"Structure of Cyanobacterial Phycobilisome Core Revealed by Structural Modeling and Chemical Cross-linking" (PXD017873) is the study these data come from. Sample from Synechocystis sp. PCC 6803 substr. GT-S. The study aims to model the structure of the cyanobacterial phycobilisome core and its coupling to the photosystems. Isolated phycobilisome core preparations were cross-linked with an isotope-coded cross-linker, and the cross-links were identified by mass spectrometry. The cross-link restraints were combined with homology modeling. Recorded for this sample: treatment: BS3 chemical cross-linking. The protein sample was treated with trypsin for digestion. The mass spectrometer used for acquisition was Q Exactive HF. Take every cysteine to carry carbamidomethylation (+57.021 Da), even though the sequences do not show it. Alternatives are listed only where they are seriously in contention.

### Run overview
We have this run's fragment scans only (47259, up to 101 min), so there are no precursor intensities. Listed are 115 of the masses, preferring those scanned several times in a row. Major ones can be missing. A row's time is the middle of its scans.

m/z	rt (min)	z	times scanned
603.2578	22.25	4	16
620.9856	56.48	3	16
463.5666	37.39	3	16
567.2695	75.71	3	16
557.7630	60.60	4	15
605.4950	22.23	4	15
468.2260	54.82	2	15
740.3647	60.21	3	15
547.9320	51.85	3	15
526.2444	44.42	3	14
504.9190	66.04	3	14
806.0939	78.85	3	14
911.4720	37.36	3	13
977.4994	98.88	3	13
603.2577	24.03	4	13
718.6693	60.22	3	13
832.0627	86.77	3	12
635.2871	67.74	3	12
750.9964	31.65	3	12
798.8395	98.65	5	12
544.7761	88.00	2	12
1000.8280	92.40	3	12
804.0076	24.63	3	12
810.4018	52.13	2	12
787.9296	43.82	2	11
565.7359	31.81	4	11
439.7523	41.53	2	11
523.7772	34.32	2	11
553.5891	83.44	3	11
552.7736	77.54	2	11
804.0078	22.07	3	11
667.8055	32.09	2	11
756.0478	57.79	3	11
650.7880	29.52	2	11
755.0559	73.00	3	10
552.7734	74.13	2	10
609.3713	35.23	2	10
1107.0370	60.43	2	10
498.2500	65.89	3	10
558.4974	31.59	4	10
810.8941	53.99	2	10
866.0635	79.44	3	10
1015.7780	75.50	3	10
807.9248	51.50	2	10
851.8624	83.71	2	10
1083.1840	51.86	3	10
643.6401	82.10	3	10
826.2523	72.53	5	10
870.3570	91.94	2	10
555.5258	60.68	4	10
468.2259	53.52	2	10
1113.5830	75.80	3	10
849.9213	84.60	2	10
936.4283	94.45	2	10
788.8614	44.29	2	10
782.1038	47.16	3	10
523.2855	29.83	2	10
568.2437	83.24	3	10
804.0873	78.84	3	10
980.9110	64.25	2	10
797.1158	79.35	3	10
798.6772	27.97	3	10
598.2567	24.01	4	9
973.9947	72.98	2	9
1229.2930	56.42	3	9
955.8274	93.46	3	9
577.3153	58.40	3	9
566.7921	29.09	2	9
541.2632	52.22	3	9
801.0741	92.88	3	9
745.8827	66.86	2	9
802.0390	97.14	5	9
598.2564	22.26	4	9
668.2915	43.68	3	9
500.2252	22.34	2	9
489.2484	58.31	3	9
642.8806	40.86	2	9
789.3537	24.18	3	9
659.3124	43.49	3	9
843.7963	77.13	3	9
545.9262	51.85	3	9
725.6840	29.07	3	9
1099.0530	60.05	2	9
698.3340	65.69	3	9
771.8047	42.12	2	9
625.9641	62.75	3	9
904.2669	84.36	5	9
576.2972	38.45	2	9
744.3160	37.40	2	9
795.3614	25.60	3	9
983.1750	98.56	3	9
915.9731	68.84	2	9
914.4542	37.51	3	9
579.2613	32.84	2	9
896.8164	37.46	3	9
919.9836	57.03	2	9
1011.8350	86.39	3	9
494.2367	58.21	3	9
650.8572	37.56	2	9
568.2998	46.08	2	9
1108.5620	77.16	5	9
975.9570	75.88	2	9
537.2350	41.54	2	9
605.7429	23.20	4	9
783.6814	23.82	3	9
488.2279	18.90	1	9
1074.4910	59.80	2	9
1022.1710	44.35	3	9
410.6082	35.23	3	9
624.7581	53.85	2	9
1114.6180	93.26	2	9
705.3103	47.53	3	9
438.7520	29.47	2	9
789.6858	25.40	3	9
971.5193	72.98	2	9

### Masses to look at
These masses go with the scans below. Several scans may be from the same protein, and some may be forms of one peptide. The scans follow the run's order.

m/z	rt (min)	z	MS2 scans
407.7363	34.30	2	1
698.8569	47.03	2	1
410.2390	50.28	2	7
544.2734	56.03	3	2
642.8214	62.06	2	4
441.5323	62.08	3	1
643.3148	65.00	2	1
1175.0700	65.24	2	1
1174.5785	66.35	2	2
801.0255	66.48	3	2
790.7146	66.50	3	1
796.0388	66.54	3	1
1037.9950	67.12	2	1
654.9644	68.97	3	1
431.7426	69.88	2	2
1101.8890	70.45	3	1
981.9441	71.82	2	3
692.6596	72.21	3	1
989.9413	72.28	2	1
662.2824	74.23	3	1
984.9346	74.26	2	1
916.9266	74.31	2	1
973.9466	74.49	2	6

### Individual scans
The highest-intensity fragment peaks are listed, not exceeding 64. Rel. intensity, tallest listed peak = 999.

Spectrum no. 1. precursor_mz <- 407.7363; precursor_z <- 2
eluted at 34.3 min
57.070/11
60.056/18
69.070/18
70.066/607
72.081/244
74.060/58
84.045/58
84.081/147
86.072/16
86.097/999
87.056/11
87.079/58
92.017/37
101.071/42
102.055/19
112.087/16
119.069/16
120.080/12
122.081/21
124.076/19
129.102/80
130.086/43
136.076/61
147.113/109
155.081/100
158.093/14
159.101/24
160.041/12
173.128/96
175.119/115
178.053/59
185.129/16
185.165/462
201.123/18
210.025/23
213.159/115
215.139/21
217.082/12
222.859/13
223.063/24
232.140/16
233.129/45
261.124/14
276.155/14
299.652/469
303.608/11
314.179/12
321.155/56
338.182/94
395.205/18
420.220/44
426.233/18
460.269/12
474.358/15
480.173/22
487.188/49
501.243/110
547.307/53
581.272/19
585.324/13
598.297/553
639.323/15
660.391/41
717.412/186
Ranked matches:
1. PGLSALEK: probable
Fragment matches: 70.066: imm. P | 84.045: imm. E-H2O | 84.081: imm. K-NH3 | 86.097: imm. L/I | 102.055: imm. E | 129.102: y1-H2O | 130.086: y1-NH3 | 147.113: y1 | 155.081: b2 | 276.155: y2 | 426.233: b5 | 547.307: y5 | 660.391: y6 | 717.412: y7

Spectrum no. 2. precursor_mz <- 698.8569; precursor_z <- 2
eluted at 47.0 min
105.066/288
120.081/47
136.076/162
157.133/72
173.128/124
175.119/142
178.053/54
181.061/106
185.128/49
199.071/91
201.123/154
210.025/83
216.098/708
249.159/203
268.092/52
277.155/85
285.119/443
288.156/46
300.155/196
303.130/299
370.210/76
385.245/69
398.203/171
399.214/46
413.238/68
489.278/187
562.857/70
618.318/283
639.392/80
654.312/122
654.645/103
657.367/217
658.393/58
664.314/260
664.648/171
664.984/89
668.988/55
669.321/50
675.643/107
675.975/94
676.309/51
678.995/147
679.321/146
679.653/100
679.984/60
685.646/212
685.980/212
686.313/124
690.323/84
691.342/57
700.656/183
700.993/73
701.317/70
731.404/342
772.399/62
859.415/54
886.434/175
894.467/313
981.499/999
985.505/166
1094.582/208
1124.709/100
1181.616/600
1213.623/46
Ranked matches:
1. SQSISYLESQVR: secure
Fragment matches: 136.076: imm. Y | 173.128: internal SI-CO | 175.119: y1 | 199.071: b2-NH3 | 201.123: internal SI | 216.098: b2 | 249.159: internal YL-CO | 277.155: internal YL | 285.119: b3-H2O | 288.156: internal SIS | 303.130: b3 | 398.203: b4-H2O | 489.278: y4 | 618.318: y5 | 731.404: y6 | 894.467: y7 | 981.499: y8 | 1094.582: y9 | 1181.616: y10

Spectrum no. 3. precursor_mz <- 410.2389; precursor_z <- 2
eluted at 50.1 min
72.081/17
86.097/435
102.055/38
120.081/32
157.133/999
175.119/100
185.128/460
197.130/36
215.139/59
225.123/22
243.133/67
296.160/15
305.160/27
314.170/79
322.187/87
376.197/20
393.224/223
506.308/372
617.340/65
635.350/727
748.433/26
Ranked matches:
1. ALELAFR: secure
Fragment matches: 86.097: imm. L/I | 102.055: imm. E | 120.081: imm. F | 157.133: a2 | 175.119: y1 | 185.128: b2 | 215.139: internal LE-CO | 225.123: internal LE-H2O | 243.133: internal LE | 296.160: b3-H2O | 305.160: y2-NH3 | 314.170: b3 | 322.187: y2 | 376.197: y3-NH3 | 393.224: y3 | 506.308: y4 | 617.340: y5-H2O | 635.350: y5 | 748.433: y6

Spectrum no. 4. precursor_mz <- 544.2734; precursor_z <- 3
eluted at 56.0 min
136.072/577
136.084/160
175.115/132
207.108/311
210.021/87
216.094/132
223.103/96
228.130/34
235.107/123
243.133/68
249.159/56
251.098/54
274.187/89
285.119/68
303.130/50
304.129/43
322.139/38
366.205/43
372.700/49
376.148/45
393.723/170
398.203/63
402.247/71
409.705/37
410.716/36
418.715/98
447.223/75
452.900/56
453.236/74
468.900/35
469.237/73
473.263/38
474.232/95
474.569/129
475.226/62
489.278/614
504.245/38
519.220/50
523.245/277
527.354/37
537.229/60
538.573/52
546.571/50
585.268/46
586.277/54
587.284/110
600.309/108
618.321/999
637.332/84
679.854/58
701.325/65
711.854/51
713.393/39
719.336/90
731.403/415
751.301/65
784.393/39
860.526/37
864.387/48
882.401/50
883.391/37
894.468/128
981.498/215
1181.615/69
Compared with scan 2, the neutral mass is about 234.10 Da heavier. The peaks in common include scan 2's y4, y5, y6, y7, y8 and y10. Moved by the same mass: that scan's b3 to 537.229 (b5 here).
Ranked matches:
1. AYSQSISYLESQVR: secure
Fragment matches: 235.107: b2 | 243.133: internal LE | 274.187: y2 | 285.119: internal SQS-H2O | 303.130: internal SQS | 304.129: b3-H2O | 322.139: b3 | 366.205: y6²⁺ | 402.247: y3 | 489.278: y4 | 519.220: b5-H2O | 537.229: b5 | 600.309: y5-H2O | 618.321: y5 | 713.393: y6-H2O | 719.336: b7-H2O | 731.403: y6 | 882.401: b8-H2O | 894.468: y7 | 981.498: y8 | 1181.615: y10

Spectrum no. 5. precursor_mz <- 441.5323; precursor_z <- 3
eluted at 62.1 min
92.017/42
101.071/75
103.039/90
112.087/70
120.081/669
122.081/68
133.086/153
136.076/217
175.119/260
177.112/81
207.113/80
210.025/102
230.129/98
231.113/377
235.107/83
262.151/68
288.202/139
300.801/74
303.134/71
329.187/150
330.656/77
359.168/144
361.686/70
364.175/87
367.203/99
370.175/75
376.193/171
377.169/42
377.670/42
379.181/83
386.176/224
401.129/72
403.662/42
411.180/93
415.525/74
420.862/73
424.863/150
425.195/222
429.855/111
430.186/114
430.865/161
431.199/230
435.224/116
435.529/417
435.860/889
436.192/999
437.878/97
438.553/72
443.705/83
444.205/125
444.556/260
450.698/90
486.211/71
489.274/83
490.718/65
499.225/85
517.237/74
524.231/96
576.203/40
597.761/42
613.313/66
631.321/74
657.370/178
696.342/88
Ranked matches:
1. QFFEPFINSR and a calcium ion in place of two protons (+37.947 Da), position not fixed by the fragments: favoured
Fragment matches: 101.071: a1 | 112.087: imm. R-NH3 | 120.081: imm. F | 175.119: y1 | 262.151: y2 | 300.801: y7³⁺ | 359.168: y3-NH3 | 367.203: y6²⁺ | 376.193: y3 | 435.529: prec-H2O³⁺ | 435.860: prec-NH3³⁺ | 436.192: prec-NH3³⁺ 13C | 450.698: y7²⁺ | 489.274: y4 | 524.231: y8²⁺ | 597.761: y9²⁺

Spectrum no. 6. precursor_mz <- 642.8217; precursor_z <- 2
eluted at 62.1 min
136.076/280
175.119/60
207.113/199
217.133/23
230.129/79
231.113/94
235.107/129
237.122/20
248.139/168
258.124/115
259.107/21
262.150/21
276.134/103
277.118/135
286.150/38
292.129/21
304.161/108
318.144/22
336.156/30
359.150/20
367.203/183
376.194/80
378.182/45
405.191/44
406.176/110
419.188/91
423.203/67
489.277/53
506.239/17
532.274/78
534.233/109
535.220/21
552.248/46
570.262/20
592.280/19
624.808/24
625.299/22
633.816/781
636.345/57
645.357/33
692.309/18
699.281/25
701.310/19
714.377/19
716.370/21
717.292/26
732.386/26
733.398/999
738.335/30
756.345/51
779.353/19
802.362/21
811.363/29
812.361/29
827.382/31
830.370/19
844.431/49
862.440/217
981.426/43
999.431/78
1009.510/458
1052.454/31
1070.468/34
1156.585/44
Ranked matches:
1. QFFEPFINSR: secure
Fragment matches: 175.119: y1 | 248.139: a2 | 258.124: b2-H2O | 259.107: b2-NH3 | 262.150: y2 | 276.134: b2 | 277.118: internal FE | 367.203: y6²⁺ | 376.194: y3 | 405.191: b3-H2O | 406.176: b3-NH3 | 423.203: b3 | 489.277: y4 | 534.233: b4-H2O | 535.220: b4-NH3 | 552.248: b4 | 633.816: prec-H2O²⁺ | 636.345: y5 | 716.370: y6-NH3 | 733.398: y6 | 844.431: y7-H2O | 862.440: y7 | 1009.510: y8 | 1156.585: y9

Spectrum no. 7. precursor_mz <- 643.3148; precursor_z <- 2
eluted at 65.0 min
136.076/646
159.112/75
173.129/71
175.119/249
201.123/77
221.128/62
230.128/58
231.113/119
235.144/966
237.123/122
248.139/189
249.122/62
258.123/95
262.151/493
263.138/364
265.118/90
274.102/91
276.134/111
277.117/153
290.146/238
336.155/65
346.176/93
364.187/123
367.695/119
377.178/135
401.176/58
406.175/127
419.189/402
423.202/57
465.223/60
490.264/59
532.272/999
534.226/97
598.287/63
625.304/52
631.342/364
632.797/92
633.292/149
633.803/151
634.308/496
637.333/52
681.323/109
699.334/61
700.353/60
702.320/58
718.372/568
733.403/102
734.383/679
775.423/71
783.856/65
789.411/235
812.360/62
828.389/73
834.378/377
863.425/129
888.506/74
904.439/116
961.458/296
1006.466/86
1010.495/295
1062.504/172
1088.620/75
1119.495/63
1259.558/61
Against scan 6, this peptide measures about 0.99 Da heavier. Shared peaks include scan 6's b2, b3, y1 and y2. Moved by the same mass, divided by the ion's charge: that scan's y3 to 377.178, y4 to 490.264, y5 to 637.333, y6 to 734.383, y6²⁺ to 367.695.
Ranked matches:
1. QFFEPFIN[+0.9840]SR: secure
Fragment matches: 175.119: y1 | 248.139: a2 | 258.123: b2-H2O | 262.151: y2 | 276.134: b2 | 367.695: y6²⁺ | 377.178: y3 | 406.175: b3-NH3 | 423.202: b3 | 490.264: y4 | 634.308: prec-H2O²⁺ | 637.333: y5 | 734.383: y6 | 863.425: y7 | 1006.466: b8-H2O | 1010.495: y8

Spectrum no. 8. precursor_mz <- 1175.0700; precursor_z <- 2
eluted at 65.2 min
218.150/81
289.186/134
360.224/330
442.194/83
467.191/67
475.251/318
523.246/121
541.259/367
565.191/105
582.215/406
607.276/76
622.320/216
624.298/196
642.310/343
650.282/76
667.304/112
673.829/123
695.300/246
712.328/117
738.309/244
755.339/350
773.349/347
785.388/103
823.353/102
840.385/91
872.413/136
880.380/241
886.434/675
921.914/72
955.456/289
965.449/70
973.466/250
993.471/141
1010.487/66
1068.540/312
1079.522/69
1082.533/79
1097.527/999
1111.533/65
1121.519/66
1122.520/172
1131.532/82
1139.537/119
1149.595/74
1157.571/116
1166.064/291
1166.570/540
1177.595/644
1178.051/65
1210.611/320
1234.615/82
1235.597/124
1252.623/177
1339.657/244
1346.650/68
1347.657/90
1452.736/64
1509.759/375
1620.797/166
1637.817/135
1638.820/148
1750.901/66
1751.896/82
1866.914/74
Ranked matches:
1. QGPSNDIQGLELPQSYFN[+0.9840]AAAK: secure
Fragment matches: 218.150: y2 | 289.186: y3 | 360.224: y4 | 467.191: b5-NH3 | 475.251: y5 | 582.215: b6-NH3 | 622.320: y6 | 695.300: b7-NH3 | 712.328: b7 | 738.309: internal PQSYFN[+0.9840] | 785.388: y7 | 823.353: b8-NH3 | 840.385: b8 | 872.413: y8 | 880.380: b9-NH3 | 993.471: b10-NH3 | 1010.487: b10 | 1079.522: y10-H2O | 1082.533: y20²⁺ | 1097.527: y10 | 1111.533: a11 | 1121.519: b11-H2O | 1139.537: b11 | 1166.064: prec-H2O²⁺ | 1166.570: prec-H2O²⁺ 13C | 1210.611: y11 | 1234.615: b12-H2O | 1235.597: b12-NH3 | 1252.623: b12 | 1339.657: y12 | 1452.736: y13 | 1509.759: y14 | 1620.797: y15-NH3 | 1637.817: y15 | 1638.820: y15 13C | 1750.901: y16 | 1751.896: y16 13C

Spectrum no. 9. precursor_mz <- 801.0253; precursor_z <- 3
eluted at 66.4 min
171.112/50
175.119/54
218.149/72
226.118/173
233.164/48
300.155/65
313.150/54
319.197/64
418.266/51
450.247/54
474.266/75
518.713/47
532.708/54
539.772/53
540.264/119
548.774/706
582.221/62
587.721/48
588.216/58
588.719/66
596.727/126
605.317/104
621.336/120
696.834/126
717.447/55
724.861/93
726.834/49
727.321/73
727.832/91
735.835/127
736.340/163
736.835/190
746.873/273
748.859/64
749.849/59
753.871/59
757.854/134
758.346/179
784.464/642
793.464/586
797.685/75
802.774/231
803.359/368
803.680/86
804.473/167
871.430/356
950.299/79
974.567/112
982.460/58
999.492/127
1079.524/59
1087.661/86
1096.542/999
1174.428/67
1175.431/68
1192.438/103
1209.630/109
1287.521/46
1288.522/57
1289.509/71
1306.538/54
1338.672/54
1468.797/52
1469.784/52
Ranked matches:
1. QGPSNDIQGLELPQSYFNAAAK + an iron(III) ion in place of three protons (+52.911 Da) (site open): uncertain
Fragment matches: 218.149: y2 | 300.155: internal GLE | 313.150: internal PQS | 474.266: y5 | 539.772: y10-H2O²⁺ | 540.264: y10-NH3²⁺ | 548.774: y10²⁺ | 605.317: y11²⁺ | 621.336: y6 | 871.430: y8 | 982.460: y9-NH3 | 999.492: y9 | 1079.524: y10-NH3 | 1096.542: y10 | 1174.428: b11-H2O | 1175.431: b11-NH3 | 1192.438: b11 | 1209.630: y11 | 1287.521: b12-H2O | 1288.522: b12-H2O 13C | 1338.672: y12

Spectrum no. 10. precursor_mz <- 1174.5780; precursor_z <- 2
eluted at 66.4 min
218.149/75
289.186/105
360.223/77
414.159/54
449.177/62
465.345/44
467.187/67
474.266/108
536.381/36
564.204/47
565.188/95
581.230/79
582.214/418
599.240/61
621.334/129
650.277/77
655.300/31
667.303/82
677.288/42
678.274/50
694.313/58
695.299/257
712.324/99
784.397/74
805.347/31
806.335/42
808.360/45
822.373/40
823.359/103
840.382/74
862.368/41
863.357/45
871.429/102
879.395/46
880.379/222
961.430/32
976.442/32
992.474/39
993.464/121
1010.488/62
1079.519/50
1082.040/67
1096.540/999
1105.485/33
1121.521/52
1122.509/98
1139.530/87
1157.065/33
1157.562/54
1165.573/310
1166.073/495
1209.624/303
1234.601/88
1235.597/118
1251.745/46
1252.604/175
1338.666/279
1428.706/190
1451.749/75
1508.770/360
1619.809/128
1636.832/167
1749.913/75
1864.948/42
Against scan 8, this peptide measures about 0.98 Da lighter. The peaks in common include that scan's b7, b8, b10, b11, b12, y2, y3 and y4. Moved by the same mass: that scan's y5 to 474.266, y6 to 621.334, y7 to 784.397, y8 to 871.429, y10 to 1096.540.
Ranked matches:
1. QGPSNDIQGLELPQSYFNAAAK: secure
Fragment matches: 218.149: y2 | 289.186: y3 | 360.223: y4 | 414.159: internal PSND | 467.187: b5-NH3 | 474.266: y5 | 581.230: b6-H2O | 582.214: b6-NH3 | 599.240: b6 | 621.334: y6 | 655.300: internal PSNDIQ | 694.313: b7-H2O | 695.299: b7-NH3 | 712.324: b7 | 784.397: y7 | 822.373: b8-H2O | 823.359: b8-NH3 | 840.382: b8 | 871.429: y8 | 879.395: b9-H2O | 880.379: b9-NH3 | 992.474: b10-H2O | 993.464: b10-NH3 | 1010.488: b10 | 1079.519: y10-NH3 | 1082.040: y20²⁺ | 1096.540: y10 | 1121.521: b11-H2O | 1122.509: b11-NH3 | 1139.530: b11 | 1165.573: prec-H2O²⁺ | 1166.073: prec-NH3²⁺ | 1209.624: y11 | 1234.601: b12-H2O | 1235.597: b12-NH3 | 1252.604: b12 | 1338.666: y12 | 1451.749: y13 | 1508.770: y14 | 1619.809: y15-NH3 | 1636.832: y15 | 1749.913: y16 | 1864.948: y17

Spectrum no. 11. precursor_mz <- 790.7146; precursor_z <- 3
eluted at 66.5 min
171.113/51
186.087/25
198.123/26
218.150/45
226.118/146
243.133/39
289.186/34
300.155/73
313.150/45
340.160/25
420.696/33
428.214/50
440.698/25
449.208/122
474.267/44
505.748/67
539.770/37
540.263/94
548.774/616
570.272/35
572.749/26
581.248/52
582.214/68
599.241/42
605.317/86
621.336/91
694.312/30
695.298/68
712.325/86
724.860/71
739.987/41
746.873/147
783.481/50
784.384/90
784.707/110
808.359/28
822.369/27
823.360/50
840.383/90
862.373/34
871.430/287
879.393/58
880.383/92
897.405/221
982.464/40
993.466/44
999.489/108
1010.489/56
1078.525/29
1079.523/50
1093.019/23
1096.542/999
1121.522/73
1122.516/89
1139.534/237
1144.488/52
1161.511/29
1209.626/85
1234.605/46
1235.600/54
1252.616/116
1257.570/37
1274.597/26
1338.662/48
Relative to scan 10, this peptide measures about 21.98 Da heavier. Shared peaks include that scan's b10, y2, y3, y5, y6, y8, y10 and y11. Moved by the same mass, divided by the ion's charge: that scan's b11 to 1161.511, b12 to 1274.597, y20²⁺ to 1093.019.
Ranked matches:
1. QGPSNDIQGLELPQSYFNAAAK + a sodium ion in place of a proton (+21.982 Da) (site open): probable
Fragment matches: 171.113: internal GL | 186.087: b2 | 198.123: internal PQ-CO | 218.150: y2 | 226.118: internal PQ | 289.186: y3 | 313.150: internal PQS | 474.267: y5 | 539.770: y10-H2O²⁺ | 540.263: y10-NH3²⁺ | 548.774: y10²⁺ | 582.214: b6-NH3 | 599.241: b6 | 605.317: y11²⁺ | 621.336: y6 | 694.312: b7-H2O | 695.298: b7-NH3 | 712.325: b7 | 784.707: prec-H2O³⁺ | 822.369: b8-H2O | 823.360: b8-NH3 | 840.383: b8 | 871.430: y8 | 879.393: b9-H2O | 880.383: b9-NH3 | 897.405: b9 | 982.464: y9-NH3 | 993.466: b10-NH3 | 999.489: y9 | 1010.489: b10 | 1078.525: y10-H2O | 1079.523: y10-NH3 | 1093.019: y20²⁺ | 1096.542: y10 | 1144.488: b11-NH3 | 1161.511: b11 | 1209.626: y11 | 1257.570: b12-NH3 | 1274.597: b12

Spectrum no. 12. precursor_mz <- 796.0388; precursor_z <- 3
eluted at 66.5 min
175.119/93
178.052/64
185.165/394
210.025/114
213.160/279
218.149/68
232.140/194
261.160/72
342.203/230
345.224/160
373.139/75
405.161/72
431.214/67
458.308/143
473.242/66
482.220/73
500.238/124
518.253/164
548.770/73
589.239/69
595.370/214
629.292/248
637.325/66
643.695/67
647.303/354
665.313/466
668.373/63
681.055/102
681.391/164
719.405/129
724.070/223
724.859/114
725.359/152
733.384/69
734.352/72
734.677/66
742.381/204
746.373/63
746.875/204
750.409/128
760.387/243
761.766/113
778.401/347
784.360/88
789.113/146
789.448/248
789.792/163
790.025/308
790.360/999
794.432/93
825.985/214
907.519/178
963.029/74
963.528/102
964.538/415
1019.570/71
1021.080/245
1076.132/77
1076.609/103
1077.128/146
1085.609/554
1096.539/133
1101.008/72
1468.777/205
Ranked matches: no confident match

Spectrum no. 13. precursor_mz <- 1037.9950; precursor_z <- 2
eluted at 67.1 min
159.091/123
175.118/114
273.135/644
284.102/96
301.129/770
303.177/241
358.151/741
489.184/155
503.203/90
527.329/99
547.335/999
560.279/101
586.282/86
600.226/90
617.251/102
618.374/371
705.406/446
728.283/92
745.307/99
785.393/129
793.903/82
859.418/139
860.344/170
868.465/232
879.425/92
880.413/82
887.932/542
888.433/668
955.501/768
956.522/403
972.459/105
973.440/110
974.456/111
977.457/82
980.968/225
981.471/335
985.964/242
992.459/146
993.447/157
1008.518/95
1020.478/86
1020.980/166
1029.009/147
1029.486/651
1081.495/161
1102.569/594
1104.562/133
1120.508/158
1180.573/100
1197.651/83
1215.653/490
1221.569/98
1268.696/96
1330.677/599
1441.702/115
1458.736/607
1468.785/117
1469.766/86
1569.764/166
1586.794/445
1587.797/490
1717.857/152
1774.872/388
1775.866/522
Ranked matches:
1. NWGMQQDLFSYSAPFRK: secure
Fragment matches: 159.091: imm. W | 273.135: a2 | 284.102: b2-NH3 | 301.129: b2 | 358.151: b3 | 489.184: b4 | 547.335: y4 | 600.226: b5-NH3 | 617.251: b5 | 618.374: y5 | 705.406: y6 | 728.283: b6-NH3 | 745.307: b6 | 785.393: y13-NH3²⁺ | 793.903: y13²⁺ | 859.418: y14²⁺ | 860.344: b7 | 868.465: y7 | 879.425: y15-NH3²⁺ | 887.932: y15²⁺ | 888.433: y15²⁺ 13C | 955.501: y8 | 972.459: y16-NH3²⁺ | 980.968: y16²⁺ | 981.471: y16²⁺ 13C | 1029.486: prec-NH3²⁺ | 1102.569: y9 | 1197.651: y10-H2O | 1215.653: y10 | 1330.677: y11 | 1441.702: y12-NH3 | 1458.736: y12 | 1569.764: y13-NH3 | 1586.794: y13 | 1587.797: y13 13C | 1717.857: y14 | 1774.872: y15 | 1775.866: y15 13C

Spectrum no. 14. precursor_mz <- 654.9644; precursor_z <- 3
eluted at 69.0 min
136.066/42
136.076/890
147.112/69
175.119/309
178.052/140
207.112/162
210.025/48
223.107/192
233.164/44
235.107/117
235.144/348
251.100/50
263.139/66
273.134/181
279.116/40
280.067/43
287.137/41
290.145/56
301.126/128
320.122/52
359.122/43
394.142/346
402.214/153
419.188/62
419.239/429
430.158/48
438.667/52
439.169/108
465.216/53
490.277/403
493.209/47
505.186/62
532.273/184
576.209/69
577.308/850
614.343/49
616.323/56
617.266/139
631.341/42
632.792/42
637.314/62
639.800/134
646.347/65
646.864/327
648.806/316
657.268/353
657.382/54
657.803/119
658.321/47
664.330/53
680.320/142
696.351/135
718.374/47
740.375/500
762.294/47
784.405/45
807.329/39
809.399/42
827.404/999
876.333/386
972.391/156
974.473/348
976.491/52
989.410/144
Ranked matches:
1. NWGM[+15.9949]QQDLFSYSAPFR: secure
Fragment matches: 136.076: imm. Y | 175.119: y1 | 207.112: internal FS-CO | 223.107: internal SY-CO | 235.107: internal FS | 251.100: internal SY | 273.134: a2 | 301.126: b2 | 402.214: y3-NH3 | 419.239: y3 | 490.277: y4 | 505.186: b4 | 577.308: y5 | 740.375: y6 | 809.399: y7-H2O | 827.404: y7 | 876.333: b7 | 972.391: b8-NH3 | 974.473: y8 | 989.410: b8

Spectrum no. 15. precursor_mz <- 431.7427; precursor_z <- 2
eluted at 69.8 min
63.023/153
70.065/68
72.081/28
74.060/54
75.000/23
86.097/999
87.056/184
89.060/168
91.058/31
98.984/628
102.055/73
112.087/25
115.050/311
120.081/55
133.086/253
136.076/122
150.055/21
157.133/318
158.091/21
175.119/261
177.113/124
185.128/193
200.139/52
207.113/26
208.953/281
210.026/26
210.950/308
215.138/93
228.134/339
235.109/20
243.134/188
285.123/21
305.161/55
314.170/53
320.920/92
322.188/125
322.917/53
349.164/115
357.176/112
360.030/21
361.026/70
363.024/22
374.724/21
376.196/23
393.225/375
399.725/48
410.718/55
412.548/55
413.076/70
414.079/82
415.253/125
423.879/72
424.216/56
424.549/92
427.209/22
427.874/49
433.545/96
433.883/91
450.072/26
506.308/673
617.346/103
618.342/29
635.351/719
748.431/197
Relative to scan 3, this peptide measures about 43.01 Da heavier. Shared peaks include that scan's y1, y2, y3, y4, y5 and y6. Moved by the same mass: scan 3's b2 to 228.134, b3 to 357.176.
Ranked matches:
1. [+43.0058]-ALELAFR: probable
Fragment matches: 86.097: imm. L/I | 87.056: a1 | 102.055: imm. E | 112.087: imm. R-NH3 | 115.050: b1 | 120.081: imm. F | 157.133: internal LA-CO | 158.091: y1-NH3 | 175.119: y1 | 185.128: internal LA | 200.139: a2 | 215.138: internal LE-CO | 228.134: b2 | 243.134: internal LE | 305.161: y2-NH3 | 314.170: internal ELA | 322.188: y2 | 357.176: b3 | 374.724: y6²⁺ | 376.196: y3-NH3 | 393.225: y3 | 506.308: y4 | 617.346: y5-H2O | 635.351: y5 | 748.431: y6

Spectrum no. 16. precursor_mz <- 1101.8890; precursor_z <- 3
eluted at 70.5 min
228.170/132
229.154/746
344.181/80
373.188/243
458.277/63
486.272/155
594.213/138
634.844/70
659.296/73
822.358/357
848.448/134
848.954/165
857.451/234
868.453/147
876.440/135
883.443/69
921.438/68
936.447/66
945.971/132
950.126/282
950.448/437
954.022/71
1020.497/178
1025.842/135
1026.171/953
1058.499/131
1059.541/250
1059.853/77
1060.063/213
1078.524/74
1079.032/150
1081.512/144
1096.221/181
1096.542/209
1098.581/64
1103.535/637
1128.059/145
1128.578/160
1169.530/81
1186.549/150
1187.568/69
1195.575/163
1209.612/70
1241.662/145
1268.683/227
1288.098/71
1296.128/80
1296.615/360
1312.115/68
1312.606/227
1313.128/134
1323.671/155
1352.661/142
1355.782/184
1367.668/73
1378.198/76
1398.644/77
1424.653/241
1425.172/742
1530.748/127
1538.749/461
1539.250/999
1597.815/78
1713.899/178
Ranked matches:
1. KVPQFITTFAQYDRPLPDQHVYGSGNDPL: probable
Fragment matches: 228.170: b2 | 229.154: y2 | 344.181: y3 | 373.188: internal PQF | 458.277: b8²⁺ | 486.272: internal PQFI | 659.296: y7 | 822.358: y8 | 848.448: b14²⁺ | 848.954: b14²⁺ 13C | 921.438: y9 | 1026.171: y27³⁺ | 1058.499: y10 | 1059.541: b18²⁺ | 1096.221: prec-NH3³⁺ | 1169.530: y11-NH3 | 1186.549: y11 | 1241.662: b21²⁺ | 1296.128: y23²⁺ | 1352.661: y24²⁺ | 1398.644: y13 | 1538.749: y27²⁺ | 1539.250: y27²⁺ 13C

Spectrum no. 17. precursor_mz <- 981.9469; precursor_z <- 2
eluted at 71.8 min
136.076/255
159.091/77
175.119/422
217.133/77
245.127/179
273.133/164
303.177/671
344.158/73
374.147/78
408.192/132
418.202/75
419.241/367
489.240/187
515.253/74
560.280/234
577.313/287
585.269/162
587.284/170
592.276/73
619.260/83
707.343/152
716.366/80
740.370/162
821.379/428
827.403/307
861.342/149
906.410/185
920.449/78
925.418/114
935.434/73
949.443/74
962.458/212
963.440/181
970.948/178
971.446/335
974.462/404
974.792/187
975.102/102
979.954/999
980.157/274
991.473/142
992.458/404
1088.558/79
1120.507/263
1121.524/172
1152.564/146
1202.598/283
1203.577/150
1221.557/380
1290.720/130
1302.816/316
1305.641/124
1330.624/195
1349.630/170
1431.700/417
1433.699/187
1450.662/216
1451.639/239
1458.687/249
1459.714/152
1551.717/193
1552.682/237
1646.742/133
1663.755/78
Same neutral mass as scan 14, in a different charge state, but 3 min later. The peaks in common include that scan's y1, y3, y5, y6, y7 and y8.
Ranked matches:
1. NWGM[+15.9949]QQDLFSYSAPFR: uncertain
2. NW[+15.9949]GMQQDLFSYSAPFR: uncertain
Fragment matches, assuming the first: 136.076: imm. Y | 159.091: imm. W | 175.119: y1 | 273.133: a2 | 419.241: y3 | 560.280: y5-NH3 | 577.313: y5 | 740.370: y6 | 827.403: y7 | 925.418: b8-CH4SO | 974.462: y8 | 1202.598: y10 | 1330.624: y11 | 1458.687: y12

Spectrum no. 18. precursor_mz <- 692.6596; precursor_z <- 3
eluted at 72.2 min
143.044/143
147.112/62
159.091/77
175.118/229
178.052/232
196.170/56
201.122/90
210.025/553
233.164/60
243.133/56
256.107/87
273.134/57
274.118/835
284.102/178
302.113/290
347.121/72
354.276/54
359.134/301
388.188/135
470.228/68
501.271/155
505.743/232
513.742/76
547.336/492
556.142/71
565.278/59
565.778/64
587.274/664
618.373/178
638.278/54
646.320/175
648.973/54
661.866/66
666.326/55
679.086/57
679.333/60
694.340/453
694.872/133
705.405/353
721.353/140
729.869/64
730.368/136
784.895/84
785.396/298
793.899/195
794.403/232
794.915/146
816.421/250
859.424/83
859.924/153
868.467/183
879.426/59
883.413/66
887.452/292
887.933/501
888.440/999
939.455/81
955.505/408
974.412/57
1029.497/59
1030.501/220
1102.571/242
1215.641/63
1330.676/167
Compared with scan 13, this peptide measures about 0.98 Da heavier. Shared peaks include scan 13's y7, y8, y9, y10, y11, y13²⁺, y14²⁺ and y15²⁺. Shifted by that mass: that scan's b2 to 302.113, b3 to 359.134.
Ranked matches:
1. N[+0.9840]WGMQQDLFSYSAPFRK: secure
Fragment matches: 147.112: y1 | 159.091: imm. W | 274.118: a2 | 284.102: b2-H2O | 302.113: b2 | 359.134: b3 | 547.336: y4 | 618.373: y5 | 705.405: y6 | 721.353: y12-NH3²⁺ | 729.869: y12²⁺ | 784.895: y13-H2O²⁺ | 785.396: y13-NH3²⁺ | 793.899: y13²⁺ | 794.403: y13²⁺ 13C | 859.424: y14²⁺ | 859.924: y14²⁺ 13C | 868.467: y7 | 879.426: y15-NH3²⁺ | 887.933: y15²⁺ | 888.440: y15²⁺ 13C | 955.505: y8 | 974.412: b8 | 1102.571: y9 | 1215.641: y10 | 1330.676: y11

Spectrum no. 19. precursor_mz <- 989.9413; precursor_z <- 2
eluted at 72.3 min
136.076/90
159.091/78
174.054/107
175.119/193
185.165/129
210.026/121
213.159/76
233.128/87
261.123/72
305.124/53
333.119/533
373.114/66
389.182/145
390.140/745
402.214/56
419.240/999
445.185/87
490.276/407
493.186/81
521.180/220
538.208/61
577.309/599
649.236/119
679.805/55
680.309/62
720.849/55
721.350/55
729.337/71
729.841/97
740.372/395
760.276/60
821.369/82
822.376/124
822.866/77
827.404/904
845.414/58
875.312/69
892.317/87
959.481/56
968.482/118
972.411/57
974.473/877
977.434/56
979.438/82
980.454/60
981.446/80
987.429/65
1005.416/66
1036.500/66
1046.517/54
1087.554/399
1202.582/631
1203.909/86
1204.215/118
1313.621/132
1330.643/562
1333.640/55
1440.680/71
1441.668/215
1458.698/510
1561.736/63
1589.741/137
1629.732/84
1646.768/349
Relative to scan 14, this peptide measures about 16.00 Da heavier. Shared peaks include that scan's y1, y3, y4, y5, y6, y7 and y8. Shifted by that mass: that scan's b4 to 521.180, b7 to 892.317, b8 to 1005.416.
Ranked matches:
1. NW[+31.9898]GMQQDLFSYSAPFR: probable
Fragment matches: 136.076: imm. Y | 159.091: imm. W | 175.119: y1 | 305.124: a2 | 333.119: b2 | 373.114: b3-NH3 | 390.140: b3 | 402.214: y3-NH3 | 419.240: y3 | 445.185: internal GMQQ | 490.276: y4 | 493.186: a4 | 521.180: b4 | 577.309: y5 | 649.236: b5 | 720.849: y12-H2O²⁺ | 721.350: y12-H2O²⁺ 13C | 740.372: y6 | 760.276: b6-NH3 | 827.404: y7 | 892.317: b7 | 974.473: y8 | 1005.416: b8 | 1087.554: y9 | 1202.582: y10 | 1313.621: y11-NH3 | 1330.643: y11 | 1440.680: y12-H2O | 1441.668: y12-NH3 | 1458.698: y12 | 1589.741: y13 | 1629.732: y14-NH3 | 1646.768: y14

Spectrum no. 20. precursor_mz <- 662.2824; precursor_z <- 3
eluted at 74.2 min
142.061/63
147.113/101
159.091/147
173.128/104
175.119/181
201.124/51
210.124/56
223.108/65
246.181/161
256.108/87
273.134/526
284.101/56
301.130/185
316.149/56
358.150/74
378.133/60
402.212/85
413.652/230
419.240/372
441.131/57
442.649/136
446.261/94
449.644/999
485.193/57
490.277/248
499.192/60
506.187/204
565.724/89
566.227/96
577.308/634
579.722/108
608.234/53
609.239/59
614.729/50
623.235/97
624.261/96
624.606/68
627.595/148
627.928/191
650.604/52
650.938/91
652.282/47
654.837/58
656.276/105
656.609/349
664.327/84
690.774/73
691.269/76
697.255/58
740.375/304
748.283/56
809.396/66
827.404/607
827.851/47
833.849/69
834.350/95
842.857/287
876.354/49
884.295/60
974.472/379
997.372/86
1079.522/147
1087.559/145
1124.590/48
Compared with scan 19, the neutral mass is about 5.96 Da heavier. The peaks in common include scan 19's y1, y3, y4, y5, y6, y7, y8 and y9.
Ranked matches:
1. NWGMQQDLFSYSAPFR with a calcium ion in place of two protons (+37.947 Da) (unlocalised): probable
Fragment matches: 159.091: imm. W | 175.119: y1 | 210.124: y3²⁺ | 273.134: a2 | 284.101: b2-NH3 | 301.130: b2 | 358.150: b3 | 402.212: y3-NH3 | 419.240: y3 | 490.277: y4 | 577.308: y5 | 656.276: prec-H2O³⁺ | 656.609: prec-NH3³⁺ | 740.375: y6 | 809.396: y7-H2O | 827.404: y7 | 833.849: y14-H2O²⁺ | 834.350: y14-NH3²⁺ | 842.857: y14²⁺ | 974.472: y8 | 1087.559: y9

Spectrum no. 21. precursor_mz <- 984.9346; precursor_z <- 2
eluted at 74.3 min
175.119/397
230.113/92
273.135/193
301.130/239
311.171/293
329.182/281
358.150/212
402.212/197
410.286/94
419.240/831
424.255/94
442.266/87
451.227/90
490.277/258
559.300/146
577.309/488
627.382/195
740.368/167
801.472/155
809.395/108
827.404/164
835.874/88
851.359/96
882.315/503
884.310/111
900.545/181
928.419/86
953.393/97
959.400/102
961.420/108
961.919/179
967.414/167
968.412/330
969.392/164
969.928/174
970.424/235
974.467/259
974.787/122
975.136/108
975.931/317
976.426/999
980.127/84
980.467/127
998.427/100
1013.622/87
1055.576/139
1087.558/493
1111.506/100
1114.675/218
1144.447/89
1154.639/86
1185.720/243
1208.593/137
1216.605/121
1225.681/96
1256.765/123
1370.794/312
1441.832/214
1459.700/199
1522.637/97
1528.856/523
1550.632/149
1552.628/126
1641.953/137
Against scan 14, the neutral mass is about 5.98 Da heavier. Recurring here: that scan's b2, y1, y3, y4, y5, y6, y7 and y8. Shifted by that mass: that scan's b7 to 882.315.
Ranked matches:
1. NWGMQQDLFSYSAPFR with a sodium ion in place of a proton (+21.982 Da); the site is not settled: probable
Fragment matches: 175.119: y1 | 273.135: a2 | 301.130: b2 | 358.150: b3 | 402.212: y3-NH3 | 419.240: y3 | 490.277: y4 | 559.300: y5-H2O | 577.309: y5 | 740.368: y6 | 809.395: y7-H2O | 827.404: y7 | 882.315: b7 | 974.467: y8 | 975.931: prec-H2O²⁺ | 976.426: prec-NH3²⁺ | 1087.558: y9 | 1522.637: a13 | 1550.632: b13

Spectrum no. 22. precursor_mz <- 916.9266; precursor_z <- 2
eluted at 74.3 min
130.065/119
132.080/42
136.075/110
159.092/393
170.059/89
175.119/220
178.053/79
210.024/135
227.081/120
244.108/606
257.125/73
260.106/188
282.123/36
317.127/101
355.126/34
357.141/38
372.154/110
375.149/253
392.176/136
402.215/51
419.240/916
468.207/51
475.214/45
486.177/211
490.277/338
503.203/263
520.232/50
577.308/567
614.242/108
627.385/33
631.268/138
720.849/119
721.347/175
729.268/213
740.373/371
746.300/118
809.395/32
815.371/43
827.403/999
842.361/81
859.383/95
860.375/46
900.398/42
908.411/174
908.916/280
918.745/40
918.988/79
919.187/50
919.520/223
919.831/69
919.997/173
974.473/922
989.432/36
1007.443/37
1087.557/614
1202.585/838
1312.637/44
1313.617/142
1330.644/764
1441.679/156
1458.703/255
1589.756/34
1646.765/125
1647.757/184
Relative to scan 14, the neutral mass is about 130.03 Da lighter. Recurring here: that scan's y1, y3, y4, y5, y6, y7 and y8. Moved by the same mass: that scan's b4 to 375.149 (b3 here), b7 to 746.300 (b6 here), b8 to 859.383 (b7 here).
Ranked matches:
1. WGMQQDLFSYSAPFR: secure
Fragment matches: 136.075: imm. Y | 159.092: imm. W | 175.119: y1 | 244.108: b2 | 257.125: internal QQ | 260.106: internal MQ | 317.127: internal GMQ | 357.141: b3-H2O | 372.154: internal QQD | 375.149: b3 | 402.215: y3-NH3 | 419.240: y3 | 475.214: a4 | 486.177: b4-NH3 | 490.277: y4 | 503.203: b4 | 577.308: y5 | 614.242: b5-NH3 | 631.268: b5 | 720.849: y12-H2O²⁺ | 721.347: y12-NH3²⁺ | 729.268: b6-NH3 | 740.373: y6 | 746.300: b6 | 809.395: y7-H2O | 815.371: y14-NH3²⁺ | 827.403: y7 | 859.383: b7 | 908.411: prec-NH3²⁺ | 908.916: prec-NH3²⁺ 13C | 974.473: y8 | 1087.557: y9 | 1202.585: y10 | 1312.637: y11-H2O | 1313.617: y11-NH3 | 1330.644: y11 | 1441.679: y12-NH3 | 1458.703: y12 | 1589.756: y13 | 1646.765: y14 | 1647.757: y14 13C

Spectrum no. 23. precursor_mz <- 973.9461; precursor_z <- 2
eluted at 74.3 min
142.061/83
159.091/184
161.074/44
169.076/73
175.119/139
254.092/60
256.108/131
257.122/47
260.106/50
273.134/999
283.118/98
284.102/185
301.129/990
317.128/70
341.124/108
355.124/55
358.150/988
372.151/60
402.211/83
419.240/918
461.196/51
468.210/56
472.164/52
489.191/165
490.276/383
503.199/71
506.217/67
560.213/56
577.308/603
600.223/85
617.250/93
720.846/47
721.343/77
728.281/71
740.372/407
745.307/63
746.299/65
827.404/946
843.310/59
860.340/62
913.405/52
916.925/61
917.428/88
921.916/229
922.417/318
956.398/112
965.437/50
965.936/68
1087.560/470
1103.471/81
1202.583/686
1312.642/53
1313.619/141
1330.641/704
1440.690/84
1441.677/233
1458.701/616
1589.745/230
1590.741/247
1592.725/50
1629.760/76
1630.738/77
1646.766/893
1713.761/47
Against scan 14, this peptide measures about 15.99 Da lighter. Recurring here: scan 14's b2, y1, y3, y4, y5, y6 and y7. Moved by the same mass: scan 14's b4 to 489.191, b7 to 860.340.
Ranked matches:
1. NWGMQQDLFSYSAPFR: secure
Fragment matches: 159.091: imm. W | 175.119: y1 | 257.122: internal QQ | 260.106: internal MQ | 273.134: a2 | 283.118: b2-H2O | 284.102: b2-NH3 | 301.129: b2 | 317.128: internal GMQ | 341.124: b3-NH3 | 358.150: b3 | 372.151: internal QQD | 402.211: y3-NH3 | 419.240: y3 | 461.196: a4 | 472.164: b4-NH3 | 489.191: b4 | 490.276: y4 | 577.308: y5 | 600.223: b5-NH3 | 617.250: b5 | 720.846: y12-H2O²⁺ | 721.343: y12-NH3²⁺ | 728.281: b6-NH3 | 740.372: y6 | 745.307: b6 | 827.404: y7 | 843.310: b7-NH3 | 860.340: b7 | 916.925: y15²⁺ | 917.428: y15²⁺ 13C | 956.398: b8-NH3 | 965.437: prec-NH3²⁺ | 965.936: prec-NH3²⁺ 13C | 1087.560: y9 | 1202.583: y10 | 1312.642: y11-H2O | 1313.619: y11-NH3 | 1330.641: y11 | 1440.690: y12-H2O | 1441.677: y12-NH3 | 1458.701: y12 | 1589.745: y13 | 1590.741: y13 13C | 1646.766: y14

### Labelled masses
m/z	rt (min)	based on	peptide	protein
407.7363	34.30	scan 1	PGLSALEK	apcE
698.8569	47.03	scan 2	SQSISYLESQVR	apcE
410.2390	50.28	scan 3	ALELAFR	apcE
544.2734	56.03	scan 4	AYSQSISYLESQVR	apcE
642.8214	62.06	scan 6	QFFEPFINSR	apcE
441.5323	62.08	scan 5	QFFEPFINSR + a calcium ion in place of two protons (+37.947 Da) (site open) (uncertain)	apcE, if the peptide is right
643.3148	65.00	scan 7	QFFEPFIN[+0.9840]SR	apcE
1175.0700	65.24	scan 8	QGPSNDIQGLELPQSYFN[+0.9840]AAAK	apcE
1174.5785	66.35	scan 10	QGPSNDIQGLELPQSYFNAAAK	apcE
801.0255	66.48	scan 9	QGPSNDIQGLELPQSYFNAAAK and an iron(III) ion in place of three protons (+52.911 Da), position not fixed by the fragments (only a guess)	apcE, if the peptide is right
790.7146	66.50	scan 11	QGPSNDIQGLELPQSYFNAAAK, carrying a sodium ion in place of a proton (+21.982 Da) at an undetermined site	apcE
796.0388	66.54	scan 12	unknown	-
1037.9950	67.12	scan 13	NWGMQQDLFSYSAPFRK	apcE
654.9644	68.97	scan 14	NWGM[+15.9949]QQDLFSYSAPFR	apcE
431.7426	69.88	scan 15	[+43.0058]-ALELAFR	apcE
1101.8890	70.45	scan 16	KVPQFITTFAQYDRPLPDQHVYGSGNDPL	apcE
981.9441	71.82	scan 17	NWGM[+15.9949]QQDLFSYSAPFR (site uncertain)	apcE
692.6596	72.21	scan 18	N[+0.9840]WGMQQDLFSYSAPFRK	apcE
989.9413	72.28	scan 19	NW[+31.9898]GMQQDLFSYSAPFR	apcE
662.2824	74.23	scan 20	NWGMQQDLFSYSAPFR plus a calcium ion in place of two protons (+37.947 Da), site not determined	apcE
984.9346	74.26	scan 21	NWGMQQDLFSYSAPFR, carrying a sodium ion in place of a proton (+21.982 Da) at an undetermined site	apcE
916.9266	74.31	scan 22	WGMQQDLFSYSAPFR	apcE
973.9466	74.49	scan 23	NWGMQQDLFSYSAPFR	apcE

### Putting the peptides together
- Scans 1, 2, 3, 4, 6, 7, 8, 10, 11, 13, 14, 15, 16, 17, 18, 19, 20, 21, 22 and 23: 10 peptides of Phycobiliprotein ApcE (apcE, Q55544). These scans cover residues 242-263, 271-278, 297-310, 332-348 and 410-454 of its 896 residues. Scans 5 and 9 may belong here too.